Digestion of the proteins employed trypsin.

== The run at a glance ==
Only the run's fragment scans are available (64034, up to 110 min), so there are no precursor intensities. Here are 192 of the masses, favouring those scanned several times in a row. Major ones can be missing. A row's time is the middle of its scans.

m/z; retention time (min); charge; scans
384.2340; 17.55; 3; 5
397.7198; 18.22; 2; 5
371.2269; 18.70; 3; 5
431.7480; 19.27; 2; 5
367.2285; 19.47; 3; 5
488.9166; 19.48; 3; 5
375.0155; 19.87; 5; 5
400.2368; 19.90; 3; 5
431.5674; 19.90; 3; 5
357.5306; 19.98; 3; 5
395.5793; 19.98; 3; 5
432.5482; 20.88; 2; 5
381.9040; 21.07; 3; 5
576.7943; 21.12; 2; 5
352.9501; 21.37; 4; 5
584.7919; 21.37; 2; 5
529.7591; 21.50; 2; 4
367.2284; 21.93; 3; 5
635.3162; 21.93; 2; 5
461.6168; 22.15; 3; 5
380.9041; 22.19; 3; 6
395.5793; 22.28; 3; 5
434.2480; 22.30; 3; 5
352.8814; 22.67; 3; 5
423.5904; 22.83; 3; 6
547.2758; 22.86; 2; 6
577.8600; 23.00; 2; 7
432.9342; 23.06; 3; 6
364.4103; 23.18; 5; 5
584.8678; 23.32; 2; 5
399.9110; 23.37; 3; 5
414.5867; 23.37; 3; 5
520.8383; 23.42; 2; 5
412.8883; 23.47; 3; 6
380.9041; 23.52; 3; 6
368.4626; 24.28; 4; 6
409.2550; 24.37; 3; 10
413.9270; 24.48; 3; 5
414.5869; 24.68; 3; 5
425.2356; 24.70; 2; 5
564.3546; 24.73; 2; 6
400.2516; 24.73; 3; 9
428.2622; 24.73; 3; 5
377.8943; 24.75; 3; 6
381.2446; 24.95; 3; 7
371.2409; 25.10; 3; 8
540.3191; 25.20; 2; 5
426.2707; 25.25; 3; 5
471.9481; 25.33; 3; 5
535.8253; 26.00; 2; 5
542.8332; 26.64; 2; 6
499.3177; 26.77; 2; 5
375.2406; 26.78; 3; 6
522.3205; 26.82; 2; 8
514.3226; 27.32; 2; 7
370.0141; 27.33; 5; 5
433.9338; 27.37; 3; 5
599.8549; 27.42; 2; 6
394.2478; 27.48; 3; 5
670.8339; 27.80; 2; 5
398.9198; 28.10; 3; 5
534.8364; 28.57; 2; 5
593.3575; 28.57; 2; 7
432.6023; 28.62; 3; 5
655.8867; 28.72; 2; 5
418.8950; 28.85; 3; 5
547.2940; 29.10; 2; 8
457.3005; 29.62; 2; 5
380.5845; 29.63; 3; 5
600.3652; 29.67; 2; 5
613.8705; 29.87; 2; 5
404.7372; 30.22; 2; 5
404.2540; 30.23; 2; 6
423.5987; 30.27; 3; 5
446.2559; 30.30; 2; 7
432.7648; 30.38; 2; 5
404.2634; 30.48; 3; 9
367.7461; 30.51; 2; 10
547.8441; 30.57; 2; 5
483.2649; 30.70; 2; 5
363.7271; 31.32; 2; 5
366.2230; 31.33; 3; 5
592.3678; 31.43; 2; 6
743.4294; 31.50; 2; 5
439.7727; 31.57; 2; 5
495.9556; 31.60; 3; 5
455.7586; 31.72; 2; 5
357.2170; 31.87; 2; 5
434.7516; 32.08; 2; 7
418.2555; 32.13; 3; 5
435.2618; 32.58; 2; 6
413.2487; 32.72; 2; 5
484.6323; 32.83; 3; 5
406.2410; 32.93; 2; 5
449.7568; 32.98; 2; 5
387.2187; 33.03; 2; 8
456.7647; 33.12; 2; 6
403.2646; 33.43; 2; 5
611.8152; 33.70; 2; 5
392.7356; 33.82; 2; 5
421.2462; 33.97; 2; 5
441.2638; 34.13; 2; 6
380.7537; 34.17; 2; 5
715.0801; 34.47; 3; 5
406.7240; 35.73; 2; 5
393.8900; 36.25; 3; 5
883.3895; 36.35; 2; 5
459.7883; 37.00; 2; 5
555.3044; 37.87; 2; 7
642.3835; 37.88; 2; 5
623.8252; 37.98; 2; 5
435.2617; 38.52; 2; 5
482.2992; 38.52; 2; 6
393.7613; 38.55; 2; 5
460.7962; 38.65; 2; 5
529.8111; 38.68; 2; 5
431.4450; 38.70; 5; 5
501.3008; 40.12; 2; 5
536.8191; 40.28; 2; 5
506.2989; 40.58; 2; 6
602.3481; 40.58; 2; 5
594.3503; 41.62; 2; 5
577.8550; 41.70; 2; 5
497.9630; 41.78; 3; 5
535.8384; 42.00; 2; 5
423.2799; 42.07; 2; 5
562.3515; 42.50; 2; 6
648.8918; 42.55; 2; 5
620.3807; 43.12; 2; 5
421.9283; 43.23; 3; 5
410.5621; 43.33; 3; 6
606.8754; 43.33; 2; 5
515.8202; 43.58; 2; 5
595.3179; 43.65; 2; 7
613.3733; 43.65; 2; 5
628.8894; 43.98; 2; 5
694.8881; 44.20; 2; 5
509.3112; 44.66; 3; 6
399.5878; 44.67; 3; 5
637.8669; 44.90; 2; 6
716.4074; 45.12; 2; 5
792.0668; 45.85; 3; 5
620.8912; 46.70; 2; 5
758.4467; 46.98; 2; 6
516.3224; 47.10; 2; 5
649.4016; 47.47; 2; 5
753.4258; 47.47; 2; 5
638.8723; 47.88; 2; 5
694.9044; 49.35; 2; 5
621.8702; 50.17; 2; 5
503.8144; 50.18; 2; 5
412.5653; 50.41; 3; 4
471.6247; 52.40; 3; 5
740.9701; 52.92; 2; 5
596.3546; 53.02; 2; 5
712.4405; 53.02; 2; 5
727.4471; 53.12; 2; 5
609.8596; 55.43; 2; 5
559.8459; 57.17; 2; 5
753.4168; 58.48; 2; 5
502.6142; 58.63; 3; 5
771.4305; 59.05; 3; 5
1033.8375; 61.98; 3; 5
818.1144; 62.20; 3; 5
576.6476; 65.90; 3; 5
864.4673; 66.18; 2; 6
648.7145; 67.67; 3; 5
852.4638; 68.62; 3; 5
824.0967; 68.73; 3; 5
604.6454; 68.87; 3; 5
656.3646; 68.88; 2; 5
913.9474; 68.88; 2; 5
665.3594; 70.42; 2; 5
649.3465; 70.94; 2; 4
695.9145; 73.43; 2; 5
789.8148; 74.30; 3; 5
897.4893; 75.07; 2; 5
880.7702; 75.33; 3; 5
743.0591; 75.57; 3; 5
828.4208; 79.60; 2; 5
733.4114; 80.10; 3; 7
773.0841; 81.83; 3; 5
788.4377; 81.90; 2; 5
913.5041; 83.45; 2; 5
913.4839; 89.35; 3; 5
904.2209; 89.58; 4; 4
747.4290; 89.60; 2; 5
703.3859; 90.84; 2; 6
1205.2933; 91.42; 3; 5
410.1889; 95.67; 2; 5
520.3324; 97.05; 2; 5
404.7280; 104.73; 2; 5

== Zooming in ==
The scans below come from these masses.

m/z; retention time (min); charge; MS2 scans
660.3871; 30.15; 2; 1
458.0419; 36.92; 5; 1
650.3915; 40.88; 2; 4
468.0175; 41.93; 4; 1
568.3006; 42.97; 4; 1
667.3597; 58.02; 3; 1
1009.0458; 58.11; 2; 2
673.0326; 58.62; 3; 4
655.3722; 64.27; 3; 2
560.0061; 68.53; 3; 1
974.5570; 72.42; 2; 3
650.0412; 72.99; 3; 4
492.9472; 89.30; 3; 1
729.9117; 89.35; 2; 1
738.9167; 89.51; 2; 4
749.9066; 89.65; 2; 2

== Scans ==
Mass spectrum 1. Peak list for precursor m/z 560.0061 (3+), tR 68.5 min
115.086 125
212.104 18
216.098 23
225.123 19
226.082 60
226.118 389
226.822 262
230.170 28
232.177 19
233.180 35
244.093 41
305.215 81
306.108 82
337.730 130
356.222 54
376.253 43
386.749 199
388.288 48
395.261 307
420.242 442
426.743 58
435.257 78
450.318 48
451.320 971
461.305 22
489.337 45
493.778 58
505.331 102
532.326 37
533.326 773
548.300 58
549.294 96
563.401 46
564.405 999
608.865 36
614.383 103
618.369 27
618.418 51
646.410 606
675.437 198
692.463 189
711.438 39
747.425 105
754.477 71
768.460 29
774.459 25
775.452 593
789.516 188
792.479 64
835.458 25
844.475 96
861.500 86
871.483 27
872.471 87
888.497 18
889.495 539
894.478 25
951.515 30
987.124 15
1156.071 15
Interpreted peaks: y1 +K(tmtpro) (451.320), y2 +L (564.405), y3 +Q (692.463), y4 +P (789.516), y4++ (395.261), b1 +(tmtpro)-D (420.242), b2 +L (533.326), b3 +L (646.410), b4 +E (775.452), b5 +N (889.495), y3-NH3 (675.437), y4-NH3++ (386.749), b5-H2O (871.483), b5-NH3 (872.471), a2 (505.331), a3 (618.418), a5 (861.500), internal-NP (212.104), internal-EN-CO (216.098), internal-EN-H2O (226.082), internal-PQ (226.118), internal-EN (244.093), whole tag (305.215)
First choice: (tmtpro)-DLLENPQLK(tmtpro)
Probability: 0.99
Alternatives: none close

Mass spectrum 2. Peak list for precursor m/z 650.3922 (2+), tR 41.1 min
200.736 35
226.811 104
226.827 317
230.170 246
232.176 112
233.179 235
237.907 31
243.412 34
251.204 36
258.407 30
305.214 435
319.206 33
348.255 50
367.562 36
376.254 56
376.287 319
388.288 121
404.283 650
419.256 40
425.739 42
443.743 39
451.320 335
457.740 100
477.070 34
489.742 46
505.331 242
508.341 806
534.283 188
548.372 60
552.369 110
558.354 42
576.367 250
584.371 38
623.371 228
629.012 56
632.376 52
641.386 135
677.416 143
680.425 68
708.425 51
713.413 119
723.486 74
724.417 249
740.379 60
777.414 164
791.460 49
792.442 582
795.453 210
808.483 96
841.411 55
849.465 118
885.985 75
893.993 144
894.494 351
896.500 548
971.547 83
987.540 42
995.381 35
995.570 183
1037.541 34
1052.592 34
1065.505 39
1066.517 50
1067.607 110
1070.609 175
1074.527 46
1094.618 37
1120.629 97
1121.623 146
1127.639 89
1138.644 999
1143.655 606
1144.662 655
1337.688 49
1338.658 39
Interpreted peaks: y1 +K(tmtpro) (451.320), y2 +G (508.341), y3 +D (623.371), y4 +T (724.417), y5 +A (795.453), y6 +T (896.500), b1 +(tmtpro)-V (404.283), b2 +T (505.331), b3 +A (576.367), b4 +T (677.416), b5 +D (792.442), b6 +G (849.465), b3-H2O (558.354), a1 (376.287), a3 (548.372), prec-H2O++ (641.386), whole tag (305.214)
First choice: (tmtpro)-VTATDGK(tmtpro)
Probability: 0.99
Alternatives: none close

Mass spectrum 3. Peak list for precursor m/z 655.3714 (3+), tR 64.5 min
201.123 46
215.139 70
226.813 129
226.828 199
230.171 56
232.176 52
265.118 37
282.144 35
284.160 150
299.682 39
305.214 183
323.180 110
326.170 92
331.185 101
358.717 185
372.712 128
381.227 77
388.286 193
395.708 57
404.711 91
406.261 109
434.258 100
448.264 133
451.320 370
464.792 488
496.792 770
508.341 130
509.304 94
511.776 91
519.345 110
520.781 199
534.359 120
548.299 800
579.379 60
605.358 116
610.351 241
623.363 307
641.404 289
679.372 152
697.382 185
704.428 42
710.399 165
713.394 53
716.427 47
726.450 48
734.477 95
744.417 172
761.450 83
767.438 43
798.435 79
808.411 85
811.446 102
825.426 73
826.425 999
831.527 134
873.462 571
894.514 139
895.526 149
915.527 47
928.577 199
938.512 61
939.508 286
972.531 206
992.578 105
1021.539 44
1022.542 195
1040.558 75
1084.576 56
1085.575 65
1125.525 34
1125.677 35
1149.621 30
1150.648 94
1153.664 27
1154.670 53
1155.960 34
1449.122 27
Interpreted peaks: y1 +K(tmtpro) (451.320), y2++ +M(ox) (299.682), y5 +PSL (895.526), y5++ (448.264), y6 +P (992.578), y6++ (496.792), b1 +(tmtpro)-E (434.258), b2 +N (548.299), b4 +PV (744.417), b5 +E (873.462), b6 +V (972.531), y2-CH4SO (534.359), y4-CH4SO (734.477), y5-CH4SO (831.527), y6-CH4SO (928.577), y6-CH4SO++ (464.792), b8-NH3 (1149.621), a1 (406.261), a4 (716.427), internal-PPS (282.144), internal-PVE (326.170), whole tag (305.214)
First choice: (tmtpro)-ENPVEVPPSLM(ox)K(tmtpro)
Probability: 0.99
Alternatives: none close

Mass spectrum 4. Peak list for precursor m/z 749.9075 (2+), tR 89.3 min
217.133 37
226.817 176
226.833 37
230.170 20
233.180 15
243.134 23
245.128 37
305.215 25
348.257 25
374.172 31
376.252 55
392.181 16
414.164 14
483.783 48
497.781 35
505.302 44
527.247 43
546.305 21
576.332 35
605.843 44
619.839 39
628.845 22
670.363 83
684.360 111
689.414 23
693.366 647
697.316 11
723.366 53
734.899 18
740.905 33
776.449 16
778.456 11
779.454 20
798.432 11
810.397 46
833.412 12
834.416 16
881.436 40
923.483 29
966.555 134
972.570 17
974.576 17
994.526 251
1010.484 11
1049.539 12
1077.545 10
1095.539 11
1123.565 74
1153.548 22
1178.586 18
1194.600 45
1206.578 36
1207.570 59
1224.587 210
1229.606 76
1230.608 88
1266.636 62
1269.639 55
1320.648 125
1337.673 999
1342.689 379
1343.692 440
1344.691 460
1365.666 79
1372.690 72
Interpreted peaks: y4 (527.247), y6 +PV (723.366), y7 +S (810.397), y8 +I (923.483), y9 +A (994.526), y10 +E (1123.565), b1 +(tmtpro)-A (376.252), b3 +EA (576.332), b4 +I (689.414), b5 +S (776.449), b7 +PV (972.570), a1 (348.257), prec-H2O++ (740.905), whole tag (305.215)
First choice: (tmtpro)-AEAISPVPFEI plus a sodium ion in place of a proton (+21.982 Da), site not determined
Probability: 0.40
Alternatives: none close

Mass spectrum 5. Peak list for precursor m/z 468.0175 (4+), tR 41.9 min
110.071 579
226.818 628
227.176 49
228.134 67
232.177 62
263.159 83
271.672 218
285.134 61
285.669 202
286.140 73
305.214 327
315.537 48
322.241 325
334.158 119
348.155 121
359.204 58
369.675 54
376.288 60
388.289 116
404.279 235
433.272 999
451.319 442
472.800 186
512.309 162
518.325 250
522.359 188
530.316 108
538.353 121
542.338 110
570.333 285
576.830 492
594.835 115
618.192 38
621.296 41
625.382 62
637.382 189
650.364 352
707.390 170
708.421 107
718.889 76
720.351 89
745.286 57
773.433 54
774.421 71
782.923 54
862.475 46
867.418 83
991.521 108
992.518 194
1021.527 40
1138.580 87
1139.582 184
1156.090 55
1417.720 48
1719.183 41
Interpreted peaks: y1 +K(tmtpro) (451.319), y6++ (512.309), y7++ +E (576.830), y8++ +F (650.364), y9++ +H (718.889), b1 +(tmtpro)-Q (433.272), b2 +H (570.333), b2++ (285.669), b3++ +F (359.204), a2 (542.338), internal-HF (285.134), imm H (110.071), whole tag (305.214)
First choice: (tmtpro)-QHFEESSLRK(tmtpro)
Probability: 0.99
Alternatives: none close

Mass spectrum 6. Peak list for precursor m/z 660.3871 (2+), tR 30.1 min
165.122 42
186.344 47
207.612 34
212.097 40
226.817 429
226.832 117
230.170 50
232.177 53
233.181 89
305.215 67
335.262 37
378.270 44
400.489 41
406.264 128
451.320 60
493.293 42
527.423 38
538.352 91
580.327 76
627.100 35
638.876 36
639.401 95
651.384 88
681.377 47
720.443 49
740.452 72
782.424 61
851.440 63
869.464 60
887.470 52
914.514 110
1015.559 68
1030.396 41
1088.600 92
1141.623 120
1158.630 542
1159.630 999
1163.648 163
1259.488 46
Interpreted peaks: y1 +K(tmtpro) (451.320), y2 +S (538.352), y3 +T (639.401), y4 +T (740.452), y6 +SS (914.514), b1 +(tmtpro)-T (406.264), b2 +S (493.293), b3 +S (580.327), b4 +T (681.377), b5 +T (782.424), b6 +S (869.464), b6-H2O (851.440), a1 (378.270), prec-H2O++ (651.384), whole tag (305.215)
First choice: (tmtpro)-TSSTTSK(tmtpro)
Probability: 0.99
Alternatives: none close

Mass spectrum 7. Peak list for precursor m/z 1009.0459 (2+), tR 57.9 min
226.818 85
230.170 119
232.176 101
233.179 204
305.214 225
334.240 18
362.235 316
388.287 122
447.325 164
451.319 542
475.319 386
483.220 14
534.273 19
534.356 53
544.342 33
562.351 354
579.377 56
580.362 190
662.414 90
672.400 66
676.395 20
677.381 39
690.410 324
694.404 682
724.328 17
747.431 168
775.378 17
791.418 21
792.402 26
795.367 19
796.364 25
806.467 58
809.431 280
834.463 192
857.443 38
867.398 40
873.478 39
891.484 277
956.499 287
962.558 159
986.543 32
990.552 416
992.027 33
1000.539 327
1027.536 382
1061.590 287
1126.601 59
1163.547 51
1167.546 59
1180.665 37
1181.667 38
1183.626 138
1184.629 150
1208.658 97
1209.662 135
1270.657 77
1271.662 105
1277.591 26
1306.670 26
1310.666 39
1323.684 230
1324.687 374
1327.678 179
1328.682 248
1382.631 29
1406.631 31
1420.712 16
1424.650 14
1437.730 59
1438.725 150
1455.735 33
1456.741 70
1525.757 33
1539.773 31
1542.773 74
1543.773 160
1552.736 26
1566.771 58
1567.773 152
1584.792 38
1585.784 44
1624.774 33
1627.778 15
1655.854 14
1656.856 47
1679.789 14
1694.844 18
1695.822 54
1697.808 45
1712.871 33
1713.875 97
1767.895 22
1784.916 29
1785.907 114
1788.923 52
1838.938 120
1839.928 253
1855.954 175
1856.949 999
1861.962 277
Interpreted peaks: y1 +K(tmtpro) (451.319), y2 +E (580.362), y3 +N (694.404), y4 +D (809.431), y5 +F (956.499), y6 +A (1027.536), y7 +V (1126.601), y8 +G (1183.626), y9 +S (1270.657), y10 +G (1327.678), y11 +Q (1455.735), y12 +S (1542.773), y13 +L (1655.854), b1 +(tmtpro)-G (362.235), b2 +L (475.319), b3 +S (562.351), b4 +Q (690.410), b5 +G (747.431), b6 +S (834.463), b7 +G (891.484), b8 +V (990.552), b9 +A (1061.590), b10 +F (1208.658), b11 +D (1323.684), b12 +N (1437.730), b13 +E (1566.771), y3-H2O (676.395), y3-NH3 (677.381), y4-H2O (791.418), y4-NH3 (792.402), b3-H2O (544.342), b4-H2O (672.400), b7-H2O (873.478), b12-NH3 (1420.712), a1 (334.240), a2 (447.325), a3 (534.356), a4 (662.414), a6 (806.467), a8 (962.558), a10 (1180.665), prec-NH3++ (1000.539), whole tag (305.214), a10 13C (1181.667), y8 13C (1184.629), b10 13C (1209.662), y9 13C (1271.662), y10 13C (1328.682)
First choice: (tmtpro)-GLSQGSGVAFDNEK(tmtpro)
Probability: 0.99
Alternatives: none close

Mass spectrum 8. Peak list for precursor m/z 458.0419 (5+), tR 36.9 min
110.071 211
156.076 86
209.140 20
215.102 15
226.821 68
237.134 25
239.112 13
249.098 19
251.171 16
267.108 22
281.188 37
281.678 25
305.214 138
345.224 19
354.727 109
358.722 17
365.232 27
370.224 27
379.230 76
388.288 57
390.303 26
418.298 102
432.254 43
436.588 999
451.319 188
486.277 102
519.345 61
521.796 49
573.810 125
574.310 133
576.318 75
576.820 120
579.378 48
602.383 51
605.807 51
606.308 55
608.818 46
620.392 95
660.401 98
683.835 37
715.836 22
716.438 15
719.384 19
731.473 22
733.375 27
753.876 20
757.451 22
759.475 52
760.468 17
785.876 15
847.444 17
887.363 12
Interpreted peaks: y1 +K(tmtpro) (451.319), y2 +Q (579.378), y3 +H (716.438), y3++ (358.722), y9++ (715.836), b1 +(tmtpro)-L (418.298), b2 +T (519.345), b3 +T (620.392), b4 +H (757.451), b4++ (379.230), b6++ +VD (486.277), b7++ +A (521.796), b11++ (785.876), y2-NH3++ (281.678), y9-CH4SO++ (683.835), b3-H2O (602.383), b4-H2O++ (370.224), a1 (390.303), imm H (110.071), whole tag (305.214)
First choice: (tmtpro)-LTTHVDAM(ox)DHEHQK(tmtpro)
Probability: 0.99
Alternatives: none close

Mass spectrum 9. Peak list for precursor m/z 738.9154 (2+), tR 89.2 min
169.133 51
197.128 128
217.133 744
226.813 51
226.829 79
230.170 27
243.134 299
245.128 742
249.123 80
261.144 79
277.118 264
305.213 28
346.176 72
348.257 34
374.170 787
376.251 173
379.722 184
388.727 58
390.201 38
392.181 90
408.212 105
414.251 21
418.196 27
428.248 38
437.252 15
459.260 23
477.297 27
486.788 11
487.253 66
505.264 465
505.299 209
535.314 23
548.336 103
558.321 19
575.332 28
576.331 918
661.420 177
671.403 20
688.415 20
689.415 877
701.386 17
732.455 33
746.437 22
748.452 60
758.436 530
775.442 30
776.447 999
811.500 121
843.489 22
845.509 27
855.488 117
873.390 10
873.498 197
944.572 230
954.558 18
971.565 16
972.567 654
Interpreted peaks: y2 +EI (261.144), y3 +F (408.212), y4 +P (505.264), y6 +PV (701.386), b1 +(tmtpro)-A (376.251), b2 +E (505.299), b3 +A (576.331), b4 +I (689.415), b5 +S (776.447), b6 +P (873.498), b7 +V (972.567), y2-H2O (243.134), y3-H2O (390.201), y4-H2O (487.253), b3-H2O (558.321), b4-H2O (671.403), b5-H2O (758.436), b6-H2O (855.488), b7-H2O (954.558), a1 (348.257), a2 (477.297), a3 (548.336), a4 (661.420), a5 (748.452), a6 (845.509), a7 (944.572), internal-PV-CO (169.133), internal-PV (197.128), internal-PF-CO (217.133), internal-PF (245.128), internal-FE-CO (249.123), internal-FE (277.118), internal-PFE (374.170), whole tag (305.213)
First choice: (tmtpro)-AEAISPVPFEI
Probability: 0.99
Alternatives: none close

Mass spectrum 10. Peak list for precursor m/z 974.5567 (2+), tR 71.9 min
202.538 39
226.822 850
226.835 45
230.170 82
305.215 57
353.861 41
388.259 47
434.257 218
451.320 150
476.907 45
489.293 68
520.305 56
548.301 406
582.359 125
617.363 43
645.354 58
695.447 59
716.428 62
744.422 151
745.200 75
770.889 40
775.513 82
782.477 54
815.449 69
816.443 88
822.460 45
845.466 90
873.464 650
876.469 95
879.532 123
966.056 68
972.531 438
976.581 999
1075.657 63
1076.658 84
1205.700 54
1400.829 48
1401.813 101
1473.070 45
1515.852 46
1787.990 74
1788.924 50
Compared with scan 3, the neutral mass is about 15.99 Da lighter. Recurring here: that scan's b1, b2, b4, b5, b6 and y1. Shifted by that mass: scan 3's y5 to 879.532, y6 to 976.581.
Interpreted peaks: y1 +K(tmtpro) (451.320), y2 +M (582.359), y3 +L (695.447), y4 +S (782.477), y5 +P (879.532), y6 +P (976.581), y7 +V (1075.657), y10 +PVE (1400.829), b1 +(tmtpro)-E (434.257), b2 +N (548.301), b3 +P (645.354), b4 +V (744.422), b5 +E (873.464), b6 +V (972.531), a2 (520.305), a3 (617.363), a4 (716.428), a5 (845.466), whole tag (305.215), y7 13C (1076.658)
First choice: (tmtpro)-ENPVEVPPSLMK(tmtpro)
Probability: 0.99
Alternatives: none close

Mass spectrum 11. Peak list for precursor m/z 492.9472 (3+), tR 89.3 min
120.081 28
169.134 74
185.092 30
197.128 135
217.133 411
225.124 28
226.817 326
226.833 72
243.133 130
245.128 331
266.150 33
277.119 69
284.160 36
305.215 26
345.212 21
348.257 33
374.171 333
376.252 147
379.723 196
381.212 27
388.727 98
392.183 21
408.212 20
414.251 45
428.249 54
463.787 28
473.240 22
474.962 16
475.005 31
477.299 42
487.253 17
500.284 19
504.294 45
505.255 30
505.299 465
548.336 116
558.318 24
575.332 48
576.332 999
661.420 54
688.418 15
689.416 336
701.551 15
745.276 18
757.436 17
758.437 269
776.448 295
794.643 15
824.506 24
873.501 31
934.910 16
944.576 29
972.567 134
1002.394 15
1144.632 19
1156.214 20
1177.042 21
The same neutral mass as scan 9, in a different charge state and at about the same time. The peaks in common include that scan's b1, b2, b3, b4, b5, b6, b7 and y3.
Interpreted peaks: y3 +FEI (408.212), b1 +(tmtpro)-A (376.252), b2 +E (505.299), b3 +A (576.332), b4 +I (689.416), b5 +S (776.448), b6 +P (873.501), b7 +V (972.567), y2-H2O (243.133), y4-H2O (487.253), b3-H2O (558.318), b5-H2O (758.437), a1 (348.257), a2 (477.299), a3 (548.336), a4 (661.420), a7 (944.576), internal-PV-CO (169.134), internal-SP (185.092), internal-PV (197.128), internal-PF-CO (217.133), internal-PF (245.128), internal-SPV-H2O (266.150), internal-FE (277.119), internal-SPV (284.160), internal-PFE (374.171), internal-SPVP (381.212), internal-VPFE (473.240), imm F (120.081), whole tag (305.215)
First choice: (tmtpro)-AEAISPVPFEI
Probability: 0.99
Alternatives: none close

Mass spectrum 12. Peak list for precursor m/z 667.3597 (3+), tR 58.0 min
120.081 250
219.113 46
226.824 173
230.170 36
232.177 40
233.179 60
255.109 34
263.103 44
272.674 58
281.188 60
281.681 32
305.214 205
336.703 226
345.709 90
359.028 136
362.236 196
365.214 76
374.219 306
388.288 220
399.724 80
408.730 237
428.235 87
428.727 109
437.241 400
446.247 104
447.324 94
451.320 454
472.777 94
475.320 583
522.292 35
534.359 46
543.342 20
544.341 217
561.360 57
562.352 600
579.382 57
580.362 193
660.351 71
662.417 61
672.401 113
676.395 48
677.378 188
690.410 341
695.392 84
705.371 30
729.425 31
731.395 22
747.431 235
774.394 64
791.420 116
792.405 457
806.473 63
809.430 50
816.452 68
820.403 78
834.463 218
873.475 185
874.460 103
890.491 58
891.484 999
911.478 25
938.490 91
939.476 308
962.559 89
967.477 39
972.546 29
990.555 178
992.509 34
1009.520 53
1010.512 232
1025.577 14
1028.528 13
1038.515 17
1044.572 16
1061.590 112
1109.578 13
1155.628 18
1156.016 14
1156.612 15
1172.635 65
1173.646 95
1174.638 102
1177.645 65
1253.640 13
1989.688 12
Relative to scan 7, this peptide measures about 17.02 Da lighter. Recurring here: that scan's b4, b5, b6, b7, b8, b9, y1 and y2. Moved by the same mass: that scan's y3 to 677.378, y4 to 792.405, y5 to 939.476, y6 to 1010.512, y7 to 1109.578.
Interpreted peaks: y1 +K(tmtpro) (451.320), y2 +E (580.362), y3 +N(-nh3) (677.378), y4 +D (792.405), y5 +F (939.476), y6 +A (1010.512), y7 +V (1109.578), y9 +SG (1253.640), b1 +(tmtpro)-G (362.236), b2 +L (475.320), b3 +S (562.352), b4 +Q (690.410), b5 +G (747.431), b6 +S (834.463), b7 +G (891.484), b8 +V (990.555), b9 +A (1061.590), y2-H2O++ (281.681), y3-NH3 (660.351), y4-H2O (774.394), y6-H2O (992.509), b3-H2O (544.341), b4-H2O (672.401), b5-H2O (729.425), b6-H2O (816.452), b7-H2O (873.475), b7-NH3 (874.460), b8-H2O (972.546), b9-NH3 (1044.572), a2 (447.324), a3 (534.359), a4 (662.417), a6 (806.473), a8 (962.559), internal-AF (219.113), internal-FD (263.103), imm F (120.081), whole tag (305.214)
First choice: (tmtpro)-GLSQGSGVAFDN(-nh3)EK(tmtpro)
Probability: 0.75
Alternatives: none close

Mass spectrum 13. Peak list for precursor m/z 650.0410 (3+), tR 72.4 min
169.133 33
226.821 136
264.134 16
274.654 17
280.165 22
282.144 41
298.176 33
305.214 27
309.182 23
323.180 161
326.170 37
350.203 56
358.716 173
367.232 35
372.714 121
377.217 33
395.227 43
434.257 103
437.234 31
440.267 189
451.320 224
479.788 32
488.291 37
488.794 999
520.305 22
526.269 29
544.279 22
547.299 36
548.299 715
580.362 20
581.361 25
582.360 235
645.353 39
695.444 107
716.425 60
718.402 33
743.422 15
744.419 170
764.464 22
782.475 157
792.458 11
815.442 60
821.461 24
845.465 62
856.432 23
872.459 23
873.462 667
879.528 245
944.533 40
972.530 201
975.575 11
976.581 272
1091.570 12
The same neutral mass as scan 10, at another charge and at about the same time. Recurring here: that scan's b5, b6, y1, y2, y3, y4, y5 and y6.
Interpreted peaks: y1 +K(tmtpro) (451.320), y2 +M (582.360), y3 +L (695.444), y4 +S (782.475), y5 +P (879.528), y5++ (440.267), y6 +P (976.581), y6++ (488.794), b1 +(tmtpro)-E (434.257), b2 +N (548.299), b3 +P (645.353), b4 +V (744.419), b5 +E (873.462), b6 +V (972.530), y4-H2O (764.464), y6-H2O++ (479.788), b5-NH3 (856.432), a2 (520.305), a4 (716.425), a5 (845.465), a6 (944.533), internal-PPS-H2O (264.134), internal-PSL-H2O (280.165), internal-PPS (282.144), internal-PSL (298.176), internal-PVE (326.170), internal-PPSL (395.227), internal-PPSLM (526.269), whole tag (305.214)
First choice: (tmtpro)-ENPVEVPPSLMK(tmtpro)
Probability: 0.99
Alternatives: none close

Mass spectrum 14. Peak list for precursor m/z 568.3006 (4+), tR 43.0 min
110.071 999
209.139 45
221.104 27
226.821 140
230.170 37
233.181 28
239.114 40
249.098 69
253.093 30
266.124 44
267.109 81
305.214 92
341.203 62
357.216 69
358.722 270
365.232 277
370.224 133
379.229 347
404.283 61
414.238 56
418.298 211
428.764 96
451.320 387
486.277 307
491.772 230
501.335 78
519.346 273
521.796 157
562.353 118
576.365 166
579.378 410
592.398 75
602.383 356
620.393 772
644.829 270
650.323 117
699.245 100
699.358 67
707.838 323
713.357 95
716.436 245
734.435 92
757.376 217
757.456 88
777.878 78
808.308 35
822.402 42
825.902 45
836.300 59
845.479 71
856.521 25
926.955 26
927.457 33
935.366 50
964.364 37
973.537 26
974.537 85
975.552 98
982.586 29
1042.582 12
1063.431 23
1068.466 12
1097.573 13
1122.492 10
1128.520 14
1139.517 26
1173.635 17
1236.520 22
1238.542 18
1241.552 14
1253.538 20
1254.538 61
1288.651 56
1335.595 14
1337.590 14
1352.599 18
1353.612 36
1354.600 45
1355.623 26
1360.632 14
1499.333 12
Against scan 8, this peptide measures about 16.00 Da lighter. Shared peaks include that scan's b4, b4++, b6++, b7++, y1, y2, y3 and y3++. Shifted by that mass, divided by the ion's charge: that scan's b11++ to 777.878, y9++ to 707.838.
Interpreted peaks: y1 +K(tmtpro) (451.320), y2 +Q (579.378), y3 +H (716.436), y3++ (358.722), y4 +E (845.479), y5++ +H (491.772), y6 +D (1097.573), y8++ +AM (650.323), y9++ +D (707.838), y10++ +V (757.376), y11++ +H (825.902), y13++ +TT (926.955), b1 +(tmtpro)-L (418.298), b2 +T (519.346), b3 +T (620.393), b4 +H (757.456), b4++ (379.229), b5 +V (856.521), b5++ (428.764), b6++ +D (486.277), b7 +A (1042.582), b7++ (521.796), b8 +M (1173.635), b9 +D (1288.651), b9++ (644.829), b10++ +H (713.357), b11++ +E (777.878), y2-NH3 (562.353), y4-H2O++ (414.238), b2-H2O (501.335), b3-H2O (602.383), b4-H2O++ (370.224), a3 (592.398), internal-TH-H2O (221.104), internal-TH (239.114), internal-HE-H2O (249.098), internal-DH (253.093), internal-HQ (266.124), internal-HE (267.109), imm H (110.071), whole tag (305.214), y13++ 13C (927.457)
First choice: (tmtpro)-LTTHVDAMDHEHQK(tmtpro)
Probability: 0.99
Alternatives: none close

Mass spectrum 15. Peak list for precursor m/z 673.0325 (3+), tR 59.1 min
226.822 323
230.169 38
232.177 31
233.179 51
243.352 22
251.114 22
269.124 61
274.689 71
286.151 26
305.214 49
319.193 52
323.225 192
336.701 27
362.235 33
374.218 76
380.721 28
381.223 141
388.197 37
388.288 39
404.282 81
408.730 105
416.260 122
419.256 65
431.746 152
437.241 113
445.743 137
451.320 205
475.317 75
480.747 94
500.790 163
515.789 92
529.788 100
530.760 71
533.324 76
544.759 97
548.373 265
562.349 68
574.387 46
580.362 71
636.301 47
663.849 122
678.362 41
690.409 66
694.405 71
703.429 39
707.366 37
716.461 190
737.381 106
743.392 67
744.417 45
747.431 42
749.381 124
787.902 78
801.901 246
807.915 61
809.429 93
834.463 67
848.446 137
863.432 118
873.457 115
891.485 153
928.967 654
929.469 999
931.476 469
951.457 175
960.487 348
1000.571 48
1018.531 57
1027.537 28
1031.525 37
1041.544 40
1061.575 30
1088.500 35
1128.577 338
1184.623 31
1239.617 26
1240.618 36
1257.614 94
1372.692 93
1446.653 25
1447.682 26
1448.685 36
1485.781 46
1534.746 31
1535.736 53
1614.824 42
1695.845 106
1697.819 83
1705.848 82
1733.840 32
Same neutral mass as scan 7, in a different charge state. Recurring here: scan 7's b5, b6, b7, y1, y2, y3, y4 and y6.
Interpreted peaks: y1 +K(tmtpro) (451.320), y2 +E (580.362), y3 +N (694.405), y4 +D (809.429), y6 +AF (1027.537), b1 +(tmtpro)-G (362.235), b2 +L (475.317), b3 +S (562.349), b4 +Q (690.409), b5 +G (747.431), b6 +S (834.463), b7 +G (891.485), whole tag (305.214)
First choice: (tmtpro)-GLSQGSGVAFDNEK(tmtpro)
Probability: 0.90
Alternatives: none close
Another precursor seems to contribute: (tmtpro)-NWREPAPGGGFELQR/3 at m/z 673.36, with y3 (416.260), y8 (863.432), y9 (960.487), y10 (1031.525), y11 (1128.577), y12 (1257.614)

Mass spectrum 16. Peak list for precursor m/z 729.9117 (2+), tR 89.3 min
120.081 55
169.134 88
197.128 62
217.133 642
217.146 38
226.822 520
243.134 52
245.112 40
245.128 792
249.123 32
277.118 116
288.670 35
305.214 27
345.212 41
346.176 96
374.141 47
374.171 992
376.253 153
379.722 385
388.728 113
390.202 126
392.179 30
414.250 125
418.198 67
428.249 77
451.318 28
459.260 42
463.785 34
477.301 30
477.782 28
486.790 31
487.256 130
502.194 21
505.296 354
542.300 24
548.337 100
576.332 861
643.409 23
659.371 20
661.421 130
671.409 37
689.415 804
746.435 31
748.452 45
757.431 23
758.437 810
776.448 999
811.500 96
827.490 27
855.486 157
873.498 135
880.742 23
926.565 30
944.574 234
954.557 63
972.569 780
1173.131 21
Against scan 9, this peptide measures about 18.01 Da lighter. Shared peaks include scan 9's b1, b2, b3, b4, b5, b6 and b7. Shifted by that mass: that scan's y2 to 243.134, y3 to 390.202, y4 to 487.256.
Interpreted peaks: y2 +E(-h2o)I (243.134), y3 +F (390.202), y4 +P (487.256), b1 +(tmtpro)-A (376.253), b2 +E (505.296), b3 +A (576.332), b4 +I (689.415), b5 +S (776.448), b6 +P (873.498), b7 +V (972.569), b4-H2O (671.409), b5-H2O (758.437), b6-H2O (855.486), b7-H2O (954.557), a2 (477.301), a3 (548.337), a4 (661.421), a5 (748.452), a7 (944.574), internal-PV-CO (169.134), internal-PV (197.128), internal-PF-CO (217.133), internal-PF (245.128), imm F (120.081), whole tag (305.214)
First choice: (tmtpro)-AEAISPVPFE(-h2o)I
Probability: 0.85
Alternatives: none close

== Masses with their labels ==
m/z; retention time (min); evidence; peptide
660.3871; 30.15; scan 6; (tmtpro)-TSSTTSK(tmtpro)
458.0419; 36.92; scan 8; (tmtpro)-LTTHVDAM(ox)DHEHQK(tmtpro)
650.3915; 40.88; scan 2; (tmtpro)-VTATDGK(tmtpro)
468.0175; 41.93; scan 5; (tmtpro)-QHFEESSLRK(tmtpro)
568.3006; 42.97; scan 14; (tmtpro)-LTTHVDAMDHEHQK(tmtpro)
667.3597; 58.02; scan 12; (tmtpro)-GLSQGSGVAFDN(-nh3)EK(tmtpro) (uncertain)
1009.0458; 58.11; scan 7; (tmtpro)-GLSQGSGVAFDNEK(tmtpro)
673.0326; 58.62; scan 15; (tmtpro)-GLSQGSGVAFDNEK(tmtpro)
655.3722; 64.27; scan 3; (tmtpro)-ENPVEVPPSLM(ox)K(tmtpro)
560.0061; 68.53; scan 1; (tmtpro)-DLLENPQLK(tmtpro)
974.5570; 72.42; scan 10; (tmtpro)-ENPVEVPPSLMK(tmtpro)
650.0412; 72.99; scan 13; (tmtpro)-ENPVEVPPSLMK(tmtpro)
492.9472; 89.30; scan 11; (tmtpro)-AEAISPVPFEI
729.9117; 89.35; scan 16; (tmtpro)-AEAISPVPFE(-h2o)I
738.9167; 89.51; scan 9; (tmtpro)-AEAISPVPFEI
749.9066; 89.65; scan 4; (tmtpro)-AEAISPVPFEI + a sodium ion in place of a proton (+21.982 Da) (site open) (only a guess)